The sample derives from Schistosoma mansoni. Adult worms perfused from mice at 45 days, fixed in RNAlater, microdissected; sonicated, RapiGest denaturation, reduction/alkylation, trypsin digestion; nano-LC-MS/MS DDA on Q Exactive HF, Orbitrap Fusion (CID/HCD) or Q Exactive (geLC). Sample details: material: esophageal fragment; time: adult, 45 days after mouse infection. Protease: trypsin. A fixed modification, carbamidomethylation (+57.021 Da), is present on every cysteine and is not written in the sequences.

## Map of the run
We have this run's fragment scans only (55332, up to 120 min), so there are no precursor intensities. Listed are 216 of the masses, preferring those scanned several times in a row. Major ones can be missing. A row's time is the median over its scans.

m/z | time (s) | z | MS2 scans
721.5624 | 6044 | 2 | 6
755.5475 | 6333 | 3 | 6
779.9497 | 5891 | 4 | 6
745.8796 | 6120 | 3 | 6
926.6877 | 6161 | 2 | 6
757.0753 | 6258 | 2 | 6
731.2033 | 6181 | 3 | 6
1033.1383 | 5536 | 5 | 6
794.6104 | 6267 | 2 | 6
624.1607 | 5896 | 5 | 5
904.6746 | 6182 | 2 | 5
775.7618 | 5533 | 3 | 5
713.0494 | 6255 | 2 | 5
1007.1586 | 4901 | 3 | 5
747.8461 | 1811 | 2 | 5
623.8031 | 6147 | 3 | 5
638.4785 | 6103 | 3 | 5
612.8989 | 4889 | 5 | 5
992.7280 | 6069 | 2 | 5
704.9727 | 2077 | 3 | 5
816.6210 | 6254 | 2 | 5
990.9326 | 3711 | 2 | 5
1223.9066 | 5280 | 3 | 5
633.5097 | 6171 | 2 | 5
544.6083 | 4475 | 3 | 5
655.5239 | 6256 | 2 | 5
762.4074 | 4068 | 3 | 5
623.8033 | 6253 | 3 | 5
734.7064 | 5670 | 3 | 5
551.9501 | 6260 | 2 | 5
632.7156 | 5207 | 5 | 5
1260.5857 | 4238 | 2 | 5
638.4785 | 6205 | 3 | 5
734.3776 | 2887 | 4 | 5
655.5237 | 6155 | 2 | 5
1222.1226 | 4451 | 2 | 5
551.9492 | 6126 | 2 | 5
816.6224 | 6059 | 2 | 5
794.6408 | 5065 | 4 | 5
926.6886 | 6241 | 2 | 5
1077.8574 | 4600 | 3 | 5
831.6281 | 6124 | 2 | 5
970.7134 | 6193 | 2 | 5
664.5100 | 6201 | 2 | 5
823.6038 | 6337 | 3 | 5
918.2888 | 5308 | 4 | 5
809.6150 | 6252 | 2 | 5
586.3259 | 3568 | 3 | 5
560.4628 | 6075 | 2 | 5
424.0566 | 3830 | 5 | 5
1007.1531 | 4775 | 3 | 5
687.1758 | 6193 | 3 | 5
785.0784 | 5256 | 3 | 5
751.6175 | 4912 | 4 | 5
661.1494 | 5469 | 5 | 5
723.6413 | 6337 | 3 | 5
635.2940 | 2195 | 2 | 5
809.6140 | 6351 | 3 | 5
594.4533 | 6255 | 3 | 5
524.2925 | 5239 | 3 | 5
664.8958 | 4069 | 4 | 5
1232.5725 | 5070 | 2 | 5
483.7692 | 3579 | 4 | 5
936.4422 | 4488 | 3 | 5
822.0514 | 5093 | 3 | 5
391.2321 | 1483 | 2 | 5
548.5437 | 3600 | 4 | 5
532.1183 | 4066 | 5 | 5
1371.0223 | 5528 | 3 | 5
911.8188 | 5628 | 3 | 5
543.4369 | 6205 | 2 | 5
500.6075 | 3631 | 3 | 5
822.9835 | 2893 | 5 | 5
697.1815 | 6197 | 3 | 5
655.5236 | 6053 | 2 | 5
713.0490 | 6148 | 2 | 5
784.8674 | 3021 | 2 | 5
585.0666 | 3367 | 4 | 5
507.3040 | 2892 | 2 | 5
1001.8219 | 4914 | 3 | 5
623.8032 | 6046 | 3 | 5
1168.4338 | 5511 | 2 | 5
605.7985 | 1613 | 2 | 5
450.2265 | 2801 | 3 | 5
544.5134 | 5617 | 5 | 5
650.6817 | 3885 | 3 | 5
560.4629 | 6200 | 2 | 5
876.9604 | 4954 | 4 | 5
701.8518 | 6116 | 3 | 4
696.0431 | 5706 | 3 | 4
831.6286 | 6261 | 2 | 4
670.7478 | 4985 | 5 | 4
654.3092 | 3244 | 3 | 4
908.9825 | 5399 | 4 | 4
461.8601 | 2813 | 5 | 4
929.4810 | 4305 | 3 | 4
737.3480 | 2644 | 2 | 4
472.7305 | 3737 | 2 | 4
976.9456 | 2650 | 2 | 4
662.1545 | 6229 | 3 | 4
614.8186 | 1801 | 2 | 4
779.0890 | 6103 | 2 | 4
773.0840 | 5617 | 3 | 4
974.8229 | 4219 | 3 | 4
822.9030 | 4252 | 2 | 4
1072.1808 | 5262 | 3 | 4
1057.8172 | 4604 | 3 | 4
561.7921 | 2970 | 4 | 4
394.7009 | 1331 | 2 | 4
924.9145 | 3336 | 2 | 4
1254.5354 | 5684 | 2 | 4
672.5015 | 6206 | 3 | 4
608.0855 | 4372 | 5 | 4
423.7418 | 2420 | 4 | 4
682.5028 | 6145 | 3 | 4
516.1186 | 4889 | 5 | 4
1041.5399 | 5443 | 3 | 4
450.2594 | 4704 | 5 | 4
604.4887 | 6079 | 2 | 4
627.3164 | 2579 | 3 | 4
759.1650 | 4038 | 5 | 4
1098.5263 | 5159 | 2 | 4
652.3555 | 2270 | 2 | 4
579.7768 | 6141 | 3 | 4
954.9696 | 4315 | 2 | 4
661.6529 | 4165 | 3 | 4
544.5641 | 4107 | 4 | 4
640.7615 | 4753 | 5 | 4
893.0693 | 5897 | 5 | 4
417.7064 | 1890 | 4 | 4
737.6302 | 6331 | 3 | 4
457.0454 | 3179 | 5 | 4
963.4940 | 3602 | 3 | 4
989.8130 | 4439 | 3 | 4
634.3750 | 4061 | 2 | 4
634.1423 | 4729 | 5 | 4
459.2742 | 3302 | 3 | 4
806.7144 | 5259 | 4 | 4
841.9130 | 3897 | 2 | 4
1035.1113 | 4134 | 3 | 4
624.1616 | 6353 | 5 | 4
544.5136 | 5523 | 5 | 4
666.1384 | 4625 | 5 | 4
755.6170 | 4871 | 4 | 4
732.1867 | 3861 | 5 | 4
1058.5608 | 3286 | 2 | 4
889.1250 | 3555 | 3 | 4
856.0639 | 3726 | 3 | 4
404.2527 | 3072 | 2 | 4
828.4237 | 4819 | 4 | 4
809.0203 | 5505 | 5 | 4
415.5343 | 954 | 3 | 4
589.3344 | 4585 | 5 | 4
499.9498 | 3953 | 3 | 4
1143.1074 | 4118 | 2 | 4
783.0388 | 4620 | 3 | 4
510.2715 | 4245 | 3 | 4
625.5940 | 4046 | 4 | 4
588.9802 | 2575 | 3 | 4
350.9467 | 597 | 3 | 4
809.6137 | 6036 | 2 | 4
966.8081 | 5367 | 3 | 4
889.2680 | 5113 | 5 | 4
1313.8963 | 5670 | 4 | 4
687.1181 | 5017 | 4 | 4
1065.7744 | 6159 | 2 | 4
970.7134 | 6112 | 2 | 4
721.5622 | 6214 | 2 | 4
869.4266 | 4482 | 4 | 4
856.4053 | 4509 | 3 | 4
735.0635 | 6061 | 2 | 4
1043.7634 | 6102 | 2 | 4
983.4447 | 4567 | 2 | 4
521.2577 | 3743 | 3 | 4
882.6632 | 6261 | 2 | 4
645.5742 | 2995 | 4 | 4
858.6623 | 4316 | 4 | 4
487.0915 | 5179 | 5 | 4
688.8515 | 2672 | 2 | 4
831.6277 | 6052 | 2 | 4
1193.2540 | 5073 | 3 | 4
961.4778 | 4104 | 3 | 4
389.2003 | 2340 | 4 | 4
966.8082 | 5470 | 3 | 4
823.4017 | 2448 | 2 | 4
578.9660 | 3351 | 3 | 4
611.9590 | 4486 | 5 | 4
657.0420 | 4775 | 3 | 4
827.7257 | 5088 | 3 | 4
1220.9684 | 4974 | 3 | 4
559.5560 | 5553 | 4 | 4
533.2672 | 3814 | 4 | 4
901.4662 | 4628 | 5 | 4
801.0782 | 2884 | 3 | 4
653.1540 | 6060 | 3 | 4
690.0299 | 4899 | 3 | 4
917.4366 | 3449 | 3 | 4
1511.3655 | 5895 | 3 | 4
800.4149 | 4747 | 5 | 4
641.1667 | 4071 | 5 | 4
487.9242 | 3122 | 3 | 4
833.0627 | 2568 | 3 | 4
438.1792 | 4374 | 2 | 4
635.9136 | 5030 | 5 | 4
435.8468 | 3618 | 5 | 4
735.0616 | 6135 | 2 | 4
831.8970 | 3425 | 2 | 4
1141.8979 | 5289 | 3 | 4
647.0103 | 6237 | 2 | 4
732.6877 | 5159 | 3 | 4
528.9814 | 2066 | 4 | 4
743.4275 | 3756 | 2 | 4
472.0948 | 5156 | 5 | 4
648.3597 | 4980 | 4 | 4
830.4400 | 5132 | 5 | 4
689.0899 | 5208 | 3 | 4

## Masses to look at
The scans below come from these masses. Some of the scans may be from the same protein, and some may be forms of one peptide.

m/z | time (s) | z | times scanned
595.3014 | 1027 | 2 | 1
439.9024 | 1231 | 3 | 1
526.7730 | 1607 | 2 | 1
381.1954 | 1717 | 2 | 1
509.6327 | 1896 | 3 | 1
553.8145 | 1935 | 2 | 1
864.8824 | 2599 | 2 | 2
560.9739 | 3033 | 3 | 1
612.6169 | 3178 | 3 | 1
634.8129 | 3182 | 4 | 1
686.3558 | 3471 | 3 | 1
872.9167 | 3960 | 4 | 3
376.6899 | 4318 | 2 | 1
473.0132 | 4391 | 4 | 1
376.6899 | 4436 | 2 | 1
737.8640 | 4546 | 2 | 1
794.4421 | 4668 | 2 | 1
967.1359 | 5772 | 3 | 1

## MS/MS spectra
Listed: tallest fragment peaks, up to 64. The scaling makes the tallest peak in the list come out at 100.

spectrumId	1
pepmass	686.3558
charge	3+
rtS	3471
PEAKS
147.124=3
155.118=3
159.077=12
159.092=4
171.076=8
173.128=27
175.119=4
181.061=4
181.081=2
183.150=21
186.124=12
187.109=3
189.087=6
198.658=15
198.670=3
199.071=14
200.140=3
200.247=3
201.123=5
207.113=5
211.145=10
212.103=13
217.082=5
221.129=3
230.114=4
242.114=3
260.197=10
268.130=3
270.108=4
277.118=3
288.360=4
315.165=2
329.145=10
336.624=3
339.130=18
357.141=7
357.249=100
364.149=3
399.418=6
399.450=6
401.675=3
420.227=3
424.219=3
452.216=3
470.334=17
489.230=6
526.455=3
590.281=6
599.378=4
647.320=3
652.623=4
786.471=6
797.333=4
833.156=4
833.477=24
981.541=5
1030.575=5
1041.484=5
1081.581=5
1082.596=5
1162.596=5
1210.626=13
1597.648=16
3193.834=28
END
Proposed sequence: ESASLSSGKETFSFEIPLK
Est. probability: 90%
Runners-up: none found
Source protein: omega-amidase (A0A5K4F420)
Peak annotations: 189.09 -> a2 | 199.07 -> b2-H2O | 217.08 -> b2 | 260.20 -> y2 | 270.11 -> b3-H2O | 315.17 -> int. GKE | 357.14 -> b4-H2O | 357.25 -> y3 | 364.15 -> int. SFE | 470.33 -> y4 | 599.38 -> y5 | 833.48 -> y7 | 1210.63 -> y10

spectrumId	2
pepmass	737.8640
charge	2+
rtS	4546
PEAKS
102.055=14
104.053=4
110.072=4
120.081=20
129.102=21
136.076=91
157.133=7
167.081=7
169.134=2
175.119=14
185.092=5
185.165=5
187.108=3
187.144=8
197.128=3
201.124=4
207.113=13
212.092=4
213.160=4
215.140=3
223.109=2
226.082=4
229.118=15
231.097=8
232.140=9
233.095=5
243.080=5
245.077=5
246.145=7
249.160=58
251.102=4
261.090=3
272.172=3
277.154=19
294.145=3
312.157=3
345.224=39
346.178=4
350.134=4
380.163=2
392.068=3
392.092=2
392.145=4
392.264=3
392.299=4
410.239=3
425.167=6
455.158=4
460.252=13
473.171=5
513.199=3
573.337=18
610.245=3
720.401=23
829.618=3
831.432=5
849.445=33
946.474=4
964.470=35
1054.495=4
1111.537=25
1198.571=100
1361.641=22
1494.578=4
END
Proposed sequence: IYSFDEFLDLGR
Est. probability: 99%
Runners-up: none found
Source protein: long-chain-fatty-acid--CoA ligase (A0A3Q0KTA1)
Peak annotations: 102.06 -> imm E | 120.08 -> imm F | 136.08 -> imm Y | 175.12 -> y1 | 201.12 -> int. LD-CO | 223.11 -> int. YS-CO | 229.12 -> int. LD | 232.14 -> y2 | 245.08 -> int. DE | 249.16 -> a2 | 251.10 -> int. YS | 277.15 -> b2 | 345.22 -> y3 | 346.18 -> b3-H2O | 350.13 -> int. SFD | 392.15 -> int. FDE | 460.25 -> y4 | 513.20 -> int. YSFD | 573.34 -> y5 | 720.40 -> y6 | 831.43 -> y7-H2O | 849.45 -> y7 | 964.47 -> y8 | 1111.54 -> y9 | 1198.57 -> y10 | 1361.64 -> y11

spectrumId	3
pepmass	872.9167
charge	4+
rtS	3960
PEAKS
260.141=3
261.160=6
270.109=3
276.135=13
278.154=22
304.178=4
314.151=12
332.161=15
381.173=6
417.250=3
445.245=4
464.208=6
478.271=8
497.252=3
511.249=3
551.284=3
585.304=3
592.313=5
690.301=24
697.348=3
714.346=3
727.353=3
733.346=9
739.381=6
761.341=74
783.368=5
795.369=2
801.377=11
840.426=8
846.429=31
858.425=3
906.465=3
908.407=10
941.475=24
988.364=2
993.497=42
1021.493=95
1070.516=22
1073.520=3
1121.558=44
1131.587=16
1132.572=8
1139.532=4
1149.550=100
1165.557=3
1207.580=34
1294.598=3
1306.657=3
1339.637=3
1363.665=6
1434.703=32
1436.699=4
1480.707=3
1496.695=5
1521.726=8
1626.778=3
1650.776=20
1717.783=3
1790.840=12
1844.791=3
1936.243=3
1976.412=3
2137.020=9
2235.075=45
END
Proposed sequence: none found

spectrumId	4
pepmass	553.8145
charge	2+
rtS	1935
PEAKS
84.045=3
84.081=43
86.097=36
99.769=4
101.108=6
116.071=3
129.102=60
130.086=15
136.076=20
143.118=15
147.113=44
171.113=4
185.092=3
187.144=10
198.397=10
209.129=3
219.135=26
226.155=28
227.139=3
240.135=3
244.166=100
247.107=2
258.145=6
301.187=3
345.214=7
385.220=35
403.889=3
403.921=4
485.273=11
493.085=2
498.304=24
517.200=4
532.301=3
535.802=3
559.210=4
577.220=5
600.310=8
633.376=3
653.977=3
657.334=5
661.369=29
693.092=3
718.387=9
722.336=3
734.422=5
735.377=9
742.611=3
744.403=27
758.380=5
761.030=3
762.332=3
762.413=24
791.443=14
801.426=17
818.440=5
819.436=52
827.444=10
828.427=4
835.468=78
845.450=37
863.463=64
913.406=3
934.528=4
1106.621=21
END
Proposed sequence: RLDIYTTPK
Est. probability: 99%
Runners-up: none found
Source protein: omega-amidase (A0A5K4F420)
Peak annotations: 84.08 -> imm K-NH3 | 86.10 -> imm L/I | 101.11 -> imm K | 129.10 -> y1-H2O | 130.09 -> y1-NH3 | 136.08 -> imm Y | 147.11 -> y1 | 226.16 -> y2-H2O | 227.14 -> y2-NH3 | 244.17 -> y2 | 345.21 -> y3 | 385.22 -> b3 | 498.30 -> b4 | 633.38 -> a5 | 661.37 -> b5 | 734.42 -> a6 | 744.40 -> b6-H2O | 762.41 -> b6 | 835.47 -> a7 | 845.45 -> b7-H2O | 863.46 -> b7 | 1106.62 -> precursor

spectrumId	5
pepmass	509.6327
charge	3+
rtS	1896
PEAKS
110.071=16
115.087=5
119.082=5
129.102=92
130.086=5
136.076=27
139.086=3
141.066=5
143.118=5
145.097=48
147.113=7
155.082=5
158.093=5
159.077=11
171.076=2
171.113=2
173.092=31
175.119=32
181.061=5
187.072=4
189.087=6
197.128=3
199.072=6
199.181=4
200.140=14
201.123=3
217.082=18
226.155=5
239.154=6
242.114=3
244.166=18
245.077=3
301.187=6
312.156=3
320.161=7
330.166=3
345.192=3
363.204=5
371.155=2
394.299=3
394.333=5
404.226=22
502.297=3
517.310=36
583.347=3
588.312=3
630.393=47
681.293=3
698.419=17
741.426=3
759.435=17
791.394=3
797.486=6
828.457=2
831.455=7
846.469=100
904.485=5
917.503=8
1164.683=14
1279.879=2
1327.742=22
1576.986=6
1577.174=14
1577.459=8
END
Proposed sequence: AKYPNRVPVVVER
Est. probability: 99%
Runners-up: none found
Source protein: Putative gaba(A) receptor-associated protein (G4VLS0)
Peak annotations: 136.08 -> imm Y | 158.09 -> y1-NH3 | 175.12 -> y1 | 200.14 -> b2 | 301.19 -> y5^2+ | 345.19 -> b3-H2O | 363.20 -> b3 | 502.30 -> y4 | 698.42 -> y6 | 797.49 -> y7 | 1164.68 -> y10 | 1327.74 -> y11

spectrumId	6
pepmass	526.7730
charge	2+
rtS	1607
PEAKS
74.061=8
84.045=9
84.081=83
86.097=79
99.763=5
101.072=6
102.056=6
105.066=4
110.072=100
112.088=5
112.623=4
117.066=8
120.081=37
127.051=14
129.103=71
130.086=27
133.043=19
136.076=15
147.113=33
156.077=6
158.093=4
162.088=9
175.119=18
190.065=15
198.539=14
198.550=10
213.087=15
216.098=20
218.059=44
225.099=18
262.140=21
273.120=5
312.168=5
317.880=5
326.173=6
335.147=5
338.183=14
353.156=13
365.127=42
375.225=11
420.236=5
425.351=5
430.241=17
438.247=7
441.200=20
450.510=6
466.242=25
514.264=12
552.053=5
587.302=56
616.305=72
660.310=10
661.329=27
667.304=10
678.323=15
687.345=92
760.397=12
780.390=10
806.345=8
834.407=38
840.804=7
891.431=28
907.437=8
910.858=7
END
Proposed sequence: HSQIPDIDK
Est. probability: 99%
Runners-up: none found
Source protein: Putative gaba(A) receptor-associated protein (G4VLS0)
Peak annotations: 84.05 -> imm Q-NH3 | 84.08 -> imm K-NH3 | 86.10 -> imm L/I | 101.07 -> imm Q | 110.07 -> imm H | 129.10 -> y1-H2O | 130.09 -> y1-NH3 | 147.11 -> y1 | 225.10 -> b2 | 262.14 -> y2 | 326.17 -> int. IPD | 335.15 -> b3-H2O | 353.16 -> b3 | 375.23 -> y3 | 438.25 -> a4 | 441.20 -> int. PDID | 466.24 -> b4 | 587.30 -> y5 | 660.31 -> b6-H2O | 678.32 -> b6

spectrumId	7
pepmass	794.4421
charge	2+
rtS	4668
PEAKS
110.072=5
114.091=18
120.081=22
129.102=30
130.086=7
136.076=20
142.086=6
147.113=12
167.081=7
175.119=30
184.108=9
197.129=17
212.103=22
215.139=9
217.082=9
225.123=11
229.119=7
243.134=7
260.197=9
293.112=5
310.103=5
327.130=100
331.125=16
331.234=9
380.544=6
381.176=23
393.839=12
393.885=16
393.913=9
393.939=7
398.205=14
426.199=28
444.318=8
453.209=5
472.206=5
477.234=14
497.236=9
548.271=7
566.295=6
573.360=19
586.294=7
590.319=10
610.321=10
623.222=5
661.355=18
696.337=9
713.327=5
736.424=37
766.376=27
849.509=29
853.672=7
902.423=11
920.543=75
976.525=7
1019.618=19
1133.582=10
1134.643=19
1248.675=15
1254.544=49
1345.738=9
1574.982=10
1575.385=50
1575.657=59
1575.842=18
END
Proposed sequence: [Acetyl]-TVPNDVALYELAIK
Est. probability: 90%
Runners-up: none found
Source protein: Pentatricopeptide repeat-containing protein (G4LYN8)
Peak annotations: 129.10 -> y1-H2O | 130.09 -> y1-NH3 | 136.08 -> imm Y | 147.11 -> y1 | 215.14 -> a2 | 225.12 -> b2-H2O | 243.13 -> b2 | 260.20 -> y2 | 327.13 -> int. PND | 331.23 -> y3 | 426.20 -> int. VPND | 444.32 -> y4 | 477.23 -> int. ALYE | 497.24 -> int. PNDVA | 573.36 -> y5 | 610.32 -> int. PNDVAL | 736.42 -> y6 | 849.51 -> y7 | 920.54 -> y8 | 1019.62 -> y9 | 1134.64 -> y10 | 1248.68 -> y11 | 1345.74 -> y12

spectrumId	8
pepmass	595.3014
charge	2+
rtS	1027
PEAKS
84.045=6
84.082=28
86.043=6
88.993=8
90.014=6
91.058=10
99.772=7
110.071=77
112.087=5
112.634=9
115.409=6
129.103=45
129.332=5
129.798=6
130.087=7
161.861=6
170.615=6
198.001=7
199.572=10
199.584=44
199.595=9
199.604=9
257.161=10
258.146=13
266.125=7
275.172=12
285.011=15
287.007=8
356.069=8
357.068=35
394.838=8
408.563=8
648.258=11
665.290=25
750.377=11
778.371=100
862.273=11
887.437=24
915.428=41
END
Proposed sequence: RYESELHQK
Est. probability: 90%
Runners-up: none found
Source protein: PCI domain-containing protein (A0A3Q0KVL4)
Peak annotations: 84.05 -> imm E-H2O | 84.08 -> imm K-NH3 | 110.07 -> imm H | 112.09 -> imm R-NH3 | 129.10 -> y1-H2O | 130.09 -> y1-NH3 | 257.16 -> y2-H2O | 258.15 -> y2-NH3 | 266.13 -> int. HQ | 275.17 -> y2 | 648.26 -> b5-NH3 | 665.29 -> b5 | 750.38 -> a6 | 778.37 -> b6 | 887.44 -> a7 | 915.43 -> b7

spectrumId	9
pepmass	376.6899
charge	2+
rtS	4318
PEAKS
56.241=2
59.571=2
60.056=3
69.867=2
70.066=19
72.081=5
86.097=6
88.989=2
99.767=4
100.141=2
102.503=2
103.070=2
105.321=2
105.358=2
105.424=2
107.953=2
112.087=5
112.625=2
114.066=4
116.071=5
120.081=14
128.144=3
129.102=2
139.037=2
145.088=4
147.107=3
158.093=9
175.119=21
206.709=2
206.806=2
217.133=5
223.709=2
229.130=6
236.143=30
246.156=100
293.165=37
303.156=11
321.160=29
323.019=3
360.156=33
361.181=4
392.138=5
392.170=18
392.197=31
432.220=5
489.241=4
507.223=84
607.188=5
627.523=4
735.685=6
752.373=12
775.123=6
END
Proposed sequence: no peptide assigned

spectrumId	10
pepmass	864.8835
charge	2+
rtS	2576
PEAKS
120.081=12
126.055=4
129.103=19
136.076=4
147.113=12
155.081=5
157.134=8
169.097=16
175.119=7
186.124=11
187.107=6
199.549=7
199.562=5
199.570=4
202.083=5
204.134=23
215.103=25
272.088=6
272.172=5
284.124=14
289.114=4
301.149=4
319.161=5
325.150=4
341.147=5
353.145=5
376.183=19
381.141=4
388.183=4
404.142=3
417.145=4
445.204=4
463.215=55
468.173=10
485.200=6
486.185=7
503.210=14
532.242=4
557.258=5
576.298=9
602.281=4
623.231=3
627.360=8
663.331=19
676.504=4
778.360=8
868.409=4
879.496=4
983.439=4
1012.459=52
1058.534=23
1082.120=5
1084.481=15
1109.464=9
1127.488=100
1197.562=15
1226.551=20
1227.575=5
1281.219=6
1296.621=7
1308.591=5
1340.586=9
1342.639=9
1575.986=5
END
Proposed sequence: [Gln->pyro-Glu]-QSSM[Oxidation]VLTDNEYSEVK
Est. probability: 90%
Runners-up: none found
Source protein: long-chain-fatty-acid--CoA ligase (A0A3Q0KTA1)
Peak annotations: 129.10 -> y1-H2O | 136.08 -> imm Y | 147.11 -> y1 | 868.41 -> y7 | 983.44 -> y8 | 1084.48 -> y9 | 1197.56 -> y10 | 1296.62 -> y11

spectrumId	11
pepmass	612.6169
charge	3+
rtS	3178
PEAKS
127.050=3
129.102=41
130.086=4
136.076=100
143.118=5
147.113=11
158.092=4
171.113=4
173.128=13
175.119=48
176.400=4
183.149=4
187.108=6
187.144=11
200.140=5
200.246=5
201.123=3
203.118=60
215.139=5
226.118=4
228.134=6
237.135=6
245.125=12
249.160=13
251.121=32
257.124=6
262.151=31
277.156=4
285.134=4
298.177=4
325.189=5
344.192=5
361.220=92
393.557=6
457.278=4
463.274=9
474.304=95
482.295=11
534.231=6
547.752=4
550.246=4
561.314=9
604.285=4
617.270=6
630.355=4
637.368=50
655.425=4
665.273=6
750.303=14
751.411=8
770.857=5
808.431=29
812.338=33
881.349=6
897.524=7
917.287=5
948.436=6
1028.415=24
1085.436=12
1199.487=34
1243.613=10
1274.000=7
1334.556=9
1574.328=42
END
Proposed sequence: FMDRFDTDGNYLVSR
Est. probability: 99%
Runners-up: none found
Source protein: Putative nucleobindin (A0A3Q0KNY1)
Peak annotations: 136.08 -> imm Y | 158.09 -> y1-NH3 | 175.12 -> y1 | 187.11 -> int. VS | 245.13 -> y2-NH3 | 249.16 -> int. YL-CO | 251.12 -> a2 | 262.15 -> y2 | 277.16 -> int. YL | 344.19 -> y3-NH3 | 361.22 -> y3 | 457.28 -> y4-NH3 | 474.30 -> y4 | 534.23 -> int. DRFD | 550.25 -> b4 | 637.37 -> y5 | 751.41 -> y6 | 770.86 -> y13-NH3^2+ | 808.43 -> y7 | 812.34 -> b6 | 1028.42 -> b8 | 1085.44 -> b9 | 1199.49 -> b10

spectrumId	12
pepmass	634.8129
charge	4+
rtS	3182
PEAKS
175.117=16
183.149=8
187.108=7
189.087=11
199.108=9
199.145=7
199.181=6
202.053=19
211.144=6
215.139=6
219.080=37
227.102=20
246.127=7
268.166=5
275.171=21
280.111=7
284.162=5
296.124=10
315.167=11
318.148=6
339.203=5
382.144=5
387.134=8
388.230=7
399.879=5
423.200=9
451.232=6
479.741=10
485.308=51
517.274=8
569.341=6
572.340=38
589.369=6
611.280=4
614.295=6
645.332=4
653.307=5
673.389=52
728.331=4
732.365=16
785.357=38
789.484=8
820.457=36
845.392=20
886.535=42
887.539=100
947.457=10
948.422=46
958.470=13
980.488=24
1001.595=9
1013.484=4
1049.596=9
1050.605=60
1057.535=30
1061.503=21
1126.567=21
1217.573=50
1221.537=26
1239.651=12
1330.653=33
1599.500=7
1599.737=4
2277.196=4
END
Proposed sequence: AVSEHSPHLVCLPECFTSPIGAK
Est. probability: 99%
Runners-up: none found
Source protein: omega-amidase (A0A5K4F420)
Peak annotations: 268.17 -> int. PIG | 275.17 -> y3 | 339.20 -> int. PIGA | 387.13 -> int. PEC | 423.20 -> b8^2+ | 479.74 -> b9^2+ | 485.31 -> y5 | 572.34 -> y6 | 611.28 -> b6 | 673.39 -> y7 | 820.46 -> y8 | 845.39 -> b8 | 958.47 -> b9 | 980.49 -> y9 | 1057.54 -> b10 | 1217.57 -> b11 | 1330.65 -> b12
Looks chimeric with: SVQLAIEITTNSQEAAAR, 3+, precursor 634.67. Ions: 187.11 -> b2 | 315.17 -> b3 | 388.23 -> y4 | 517.27 -> y5 | 645.33 -> y6 | 732.37 -> y7 | 947.46 -> y9

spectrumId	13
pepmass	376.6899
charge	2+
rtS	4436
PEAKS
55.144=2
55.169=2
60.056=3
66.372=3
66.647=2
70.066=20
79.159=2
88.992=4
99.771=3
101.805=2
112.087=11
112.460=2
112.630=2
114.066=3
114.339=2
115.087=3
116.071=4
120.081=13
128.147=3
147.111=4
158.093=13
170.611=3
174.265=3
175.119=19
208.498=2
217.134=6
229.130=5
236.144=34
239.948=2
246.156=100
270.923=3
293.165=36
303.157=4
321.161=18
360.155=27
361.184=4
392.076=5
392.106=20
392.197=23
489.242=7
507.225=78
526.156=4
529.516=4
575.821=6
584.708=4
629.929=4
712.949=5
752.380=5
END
Proposed sequence: no reliable match

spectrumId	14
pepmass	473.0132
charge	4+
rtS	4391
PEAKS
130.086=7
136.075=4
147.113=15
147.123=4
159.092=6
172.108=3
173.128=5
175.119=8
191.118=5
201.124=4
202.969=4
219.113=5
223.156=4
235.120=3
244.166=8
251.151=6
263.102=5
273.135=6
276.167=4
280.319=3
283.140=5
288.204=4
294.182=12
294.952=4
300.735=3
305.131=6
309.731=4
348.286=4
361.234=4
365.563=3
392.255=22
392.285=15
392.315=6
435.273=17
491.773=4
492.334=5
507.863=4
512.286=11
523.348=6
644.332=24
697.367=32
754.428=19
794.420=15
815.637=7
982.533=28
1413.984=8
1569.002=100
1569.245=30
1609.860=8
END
Proposed sequence: KLHLFDIDIPGQFAFK
Est. probability: 99%
Runners-up: none found
Source protein: omega-amidase (A0A5K4F420)
Peak annotations: 130.09 -> y1-NH3 | 147.11 -> y1 | 283.14 -> int. PGQ | 294.18 -> y2 | 361.23 -> b3-H2O | 491.77 -> b8^2+ | 492.33 -> b4 | 512.29 -> y4 | 697.37 -> y6 | 754.43 -> b6 | 794.42 -> y7 | 982.53 -> b8

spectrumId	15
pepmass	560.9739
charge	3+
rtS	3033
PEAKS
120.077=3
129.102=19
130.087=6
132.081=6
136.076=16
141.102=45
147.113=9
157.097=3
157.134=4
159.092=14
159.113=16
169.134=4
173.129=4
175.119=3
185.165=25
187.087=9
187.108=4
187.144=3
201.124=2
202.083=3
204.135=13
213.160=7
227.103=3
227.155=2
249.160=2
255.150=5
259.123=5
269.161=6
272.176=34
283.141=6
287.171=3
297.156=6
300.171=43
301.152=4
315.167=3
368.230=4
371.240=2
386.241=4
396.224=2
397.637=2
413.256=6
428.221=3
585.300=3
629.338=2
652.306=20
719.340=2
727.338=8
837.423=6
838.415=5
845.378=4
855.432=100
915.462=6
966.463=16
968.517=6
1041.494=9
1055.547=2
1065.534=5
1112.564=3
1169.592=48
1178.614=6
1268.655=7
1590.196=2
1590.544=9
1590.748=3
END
Proposed sequence: IWLVGGSIPERGPDGK
Est. probability: 99%
Runners-up: none found
Source protein: omega-amidase (A0A5K4F420)
Peak annotations: 129.10 -> y1-H2O | 130.09 -> y1-NH3 | 147.11 -> y1 | 157.10 -> int. VG | 159.09 -> imm W | 173.13 -> int. SI-CO | 185.17 -> int. LV-CO | 187.11 -> y2-NH3 | 201.12 -> int. SI | 202.08 -> int. GGS | 204.14 -> y2 | 213.16 -> int. LV | 227.10 -> int. PE | 272.18 -> a2 | 300.17 -> b2 | 301.15 -> y3-H2O | 315.17 -> int. GGSI | 413.26 -> b3 | 428.22 -> y8^2+ | 585.30 -> y12^2+ | 629.34 -> y6 | 652.31 -> int. PERGPD | 837.42 -> y8-H2O | 838.42 -> y8-NH3 | 855.43 -> y8 | 968.52 -> y9 | 1055.55 -> y10 | 1112.56 -> y11 | 1169.59 -> y12 | 1268.66 -> y13

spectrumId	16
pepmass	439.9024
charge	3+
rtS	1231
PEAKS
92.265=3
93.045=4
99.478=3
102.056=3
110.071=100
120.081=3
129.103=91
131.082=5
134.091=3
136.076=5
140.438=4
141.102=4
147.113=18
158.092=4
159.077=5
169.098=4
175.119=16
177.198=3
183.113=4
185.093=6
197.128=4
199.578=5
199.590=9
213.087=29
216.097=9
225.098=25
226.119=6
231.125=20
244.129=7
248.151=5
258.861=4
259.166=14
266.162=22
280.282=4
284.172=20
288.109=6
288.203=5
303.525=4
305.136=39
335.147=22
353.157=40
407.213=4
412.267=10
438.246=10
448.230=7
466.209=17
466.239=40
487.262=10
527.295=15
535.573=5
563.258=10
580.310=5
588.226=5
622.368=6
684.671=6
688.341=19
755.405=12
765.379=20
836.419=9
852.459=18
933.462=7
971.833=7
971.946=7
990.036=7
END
Against scan 6, the neutral mass is about 265.15 Da heavier. The peaks in common include that scan's b2, b3, b4 and y1. Shifted by that mass: scan 6's y2 to 527.30 (y4 here), y5 to 852.46 (y7 here).
Proposed sequence: HSQIPDIDKHK
Est. probability: 99%
Runners-up: none found
Source protein: Putative gaba(A) receptor-associated protein (G4VLS0)
Peak annotations: 110.07 -> imm H | 129.10 -> y1-H2O | 147.11 -> y1 | 225.10 -> b2 | 266.16 -> y2-H2O | 284.17 -> y2 | 335.15 -> b3-H2O | 353.16 -> b3 | 412.27 -> y3 | 438.25 -> a4 | 448.23 -> b4-H2O | 466.24 -> b4 | 527.30 -> y4 | 622.37 -> y5-H2O | 755.41 -> y6 | 852.46 -> y7

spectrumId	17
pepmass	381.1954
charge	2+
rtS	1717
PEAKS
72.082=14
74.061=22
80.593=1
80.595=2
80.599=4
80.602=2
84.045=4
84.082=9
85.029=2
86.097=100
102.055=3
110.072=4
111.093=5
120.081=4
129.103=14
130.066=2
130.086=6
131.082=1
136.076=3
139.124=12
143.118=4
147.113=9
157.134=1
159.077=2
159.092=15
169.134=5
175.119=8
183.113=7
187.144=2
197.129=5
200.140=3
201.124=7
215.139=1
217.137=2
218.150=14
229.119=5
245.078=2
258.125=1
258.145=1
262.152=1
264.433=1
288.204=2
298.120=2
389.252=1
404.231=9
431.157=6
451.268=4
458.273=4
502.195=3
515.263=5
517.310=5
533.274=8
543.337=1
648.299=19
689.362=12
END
Proposed sequence: no peptide assigned

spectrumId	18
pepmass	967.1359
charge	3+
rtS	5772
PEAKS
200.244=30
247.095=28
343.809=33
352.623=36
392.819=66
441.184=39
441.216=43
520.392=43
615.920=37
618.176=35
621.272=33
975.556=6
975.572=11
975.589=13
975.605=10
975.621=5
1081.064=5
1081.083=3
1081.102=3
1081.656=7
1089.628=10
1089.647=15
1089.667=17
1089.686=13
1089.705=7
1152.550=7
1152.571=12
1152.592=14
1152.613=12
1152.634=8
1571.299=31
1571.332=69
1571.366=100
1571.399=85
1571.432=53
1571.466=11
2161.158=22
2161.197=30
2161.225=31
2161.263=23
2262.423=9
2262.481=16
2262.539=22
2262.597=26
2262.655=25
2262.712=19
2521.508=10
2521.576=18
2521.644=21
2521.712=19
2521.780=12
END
Proposed sequence: unknown

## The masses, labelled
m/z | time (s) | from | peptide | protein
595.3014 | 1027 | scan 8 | RYESELHQK | PCI domain-containing protein (A0A3Q0KVL4)
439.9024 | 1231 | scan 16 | HSQIPDIDKHK | Putative gaba(A) receptor-associated protein (G4VLS0)
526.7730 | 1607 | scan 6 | HSQIPDIDK | Putative gaba(A) receptor-associated protein (G4VLS0)
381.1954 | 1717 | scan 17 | not assigned | -
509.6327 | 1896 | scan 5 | AKYPNRVPVVVER | Putative gaba(A) receptor-associated protein (G4VLS0)
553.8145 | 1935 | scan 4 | RLDIYTTPK | omega-amidase (A0A5K4F420)
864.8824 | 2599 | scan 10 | [Gln->pyro-Glu]-QSSM[Oxidation]VLTDNEYSEVK | long-chain-fatty-acid--CoA ligase (A0A3Q0KTA1)
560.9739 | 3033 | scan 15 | IWLVGGSIPERGPDGK | omega-amidase (A0A5K4F420)
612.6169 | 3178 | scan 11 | FMDRFDTDGNYLVSR | Putative nucleobindin (A0A3Q0KNY1)
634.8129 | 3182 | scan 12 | AVSEHSPHLVCLPECFTSPIGAK | omega-amidase (A0A5K4F420)
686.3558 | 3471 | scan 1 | ESASLSSGKETFSFEIPLK | omega-amidase (A0A5K4F420)
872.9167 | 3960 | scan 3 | not assigned | -
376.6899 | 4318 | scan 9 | not assigned | -
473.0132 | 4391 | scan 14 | KLHLFDIDIPGQFAFK | omega-amidase (A0A5K4F420)
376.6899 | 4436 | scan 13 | not assigned | -
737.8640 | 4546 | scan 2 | IYSFDEFLDLGR | long-chain-fatty-acid--CoA ligase (A0A3Q0KTA1)
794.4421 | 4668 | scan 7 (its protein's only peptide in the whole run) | [Acetyl]-TVPNDVALYELAIK | Pentatricopeptide repeat-containing protein (G4LYN8) (rests on one peptide)
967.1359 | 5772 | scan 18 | not assigned | -

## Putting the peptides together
- Scans 1, 4, 12, 14 and 15: 5 peptides of omega-amidase (A0A5K4F420). These scans cover residues 29-51, 78-93, 113-147 and 276-284 of its 290 residues.
- Scans 2 and 10: 2 peptides of long-chain-fatty-acid--CoA ligase (A0A3Q0KTA1). These scans cover residues 46-60 and 214-225 of its 697 residues.
- Scans 5, 6 and 16: 3 peptides of Putative gaba(A) receptor-associated protein (G4VLS0). These scans cover residues 23-35 and 38-48 of its 119 residues.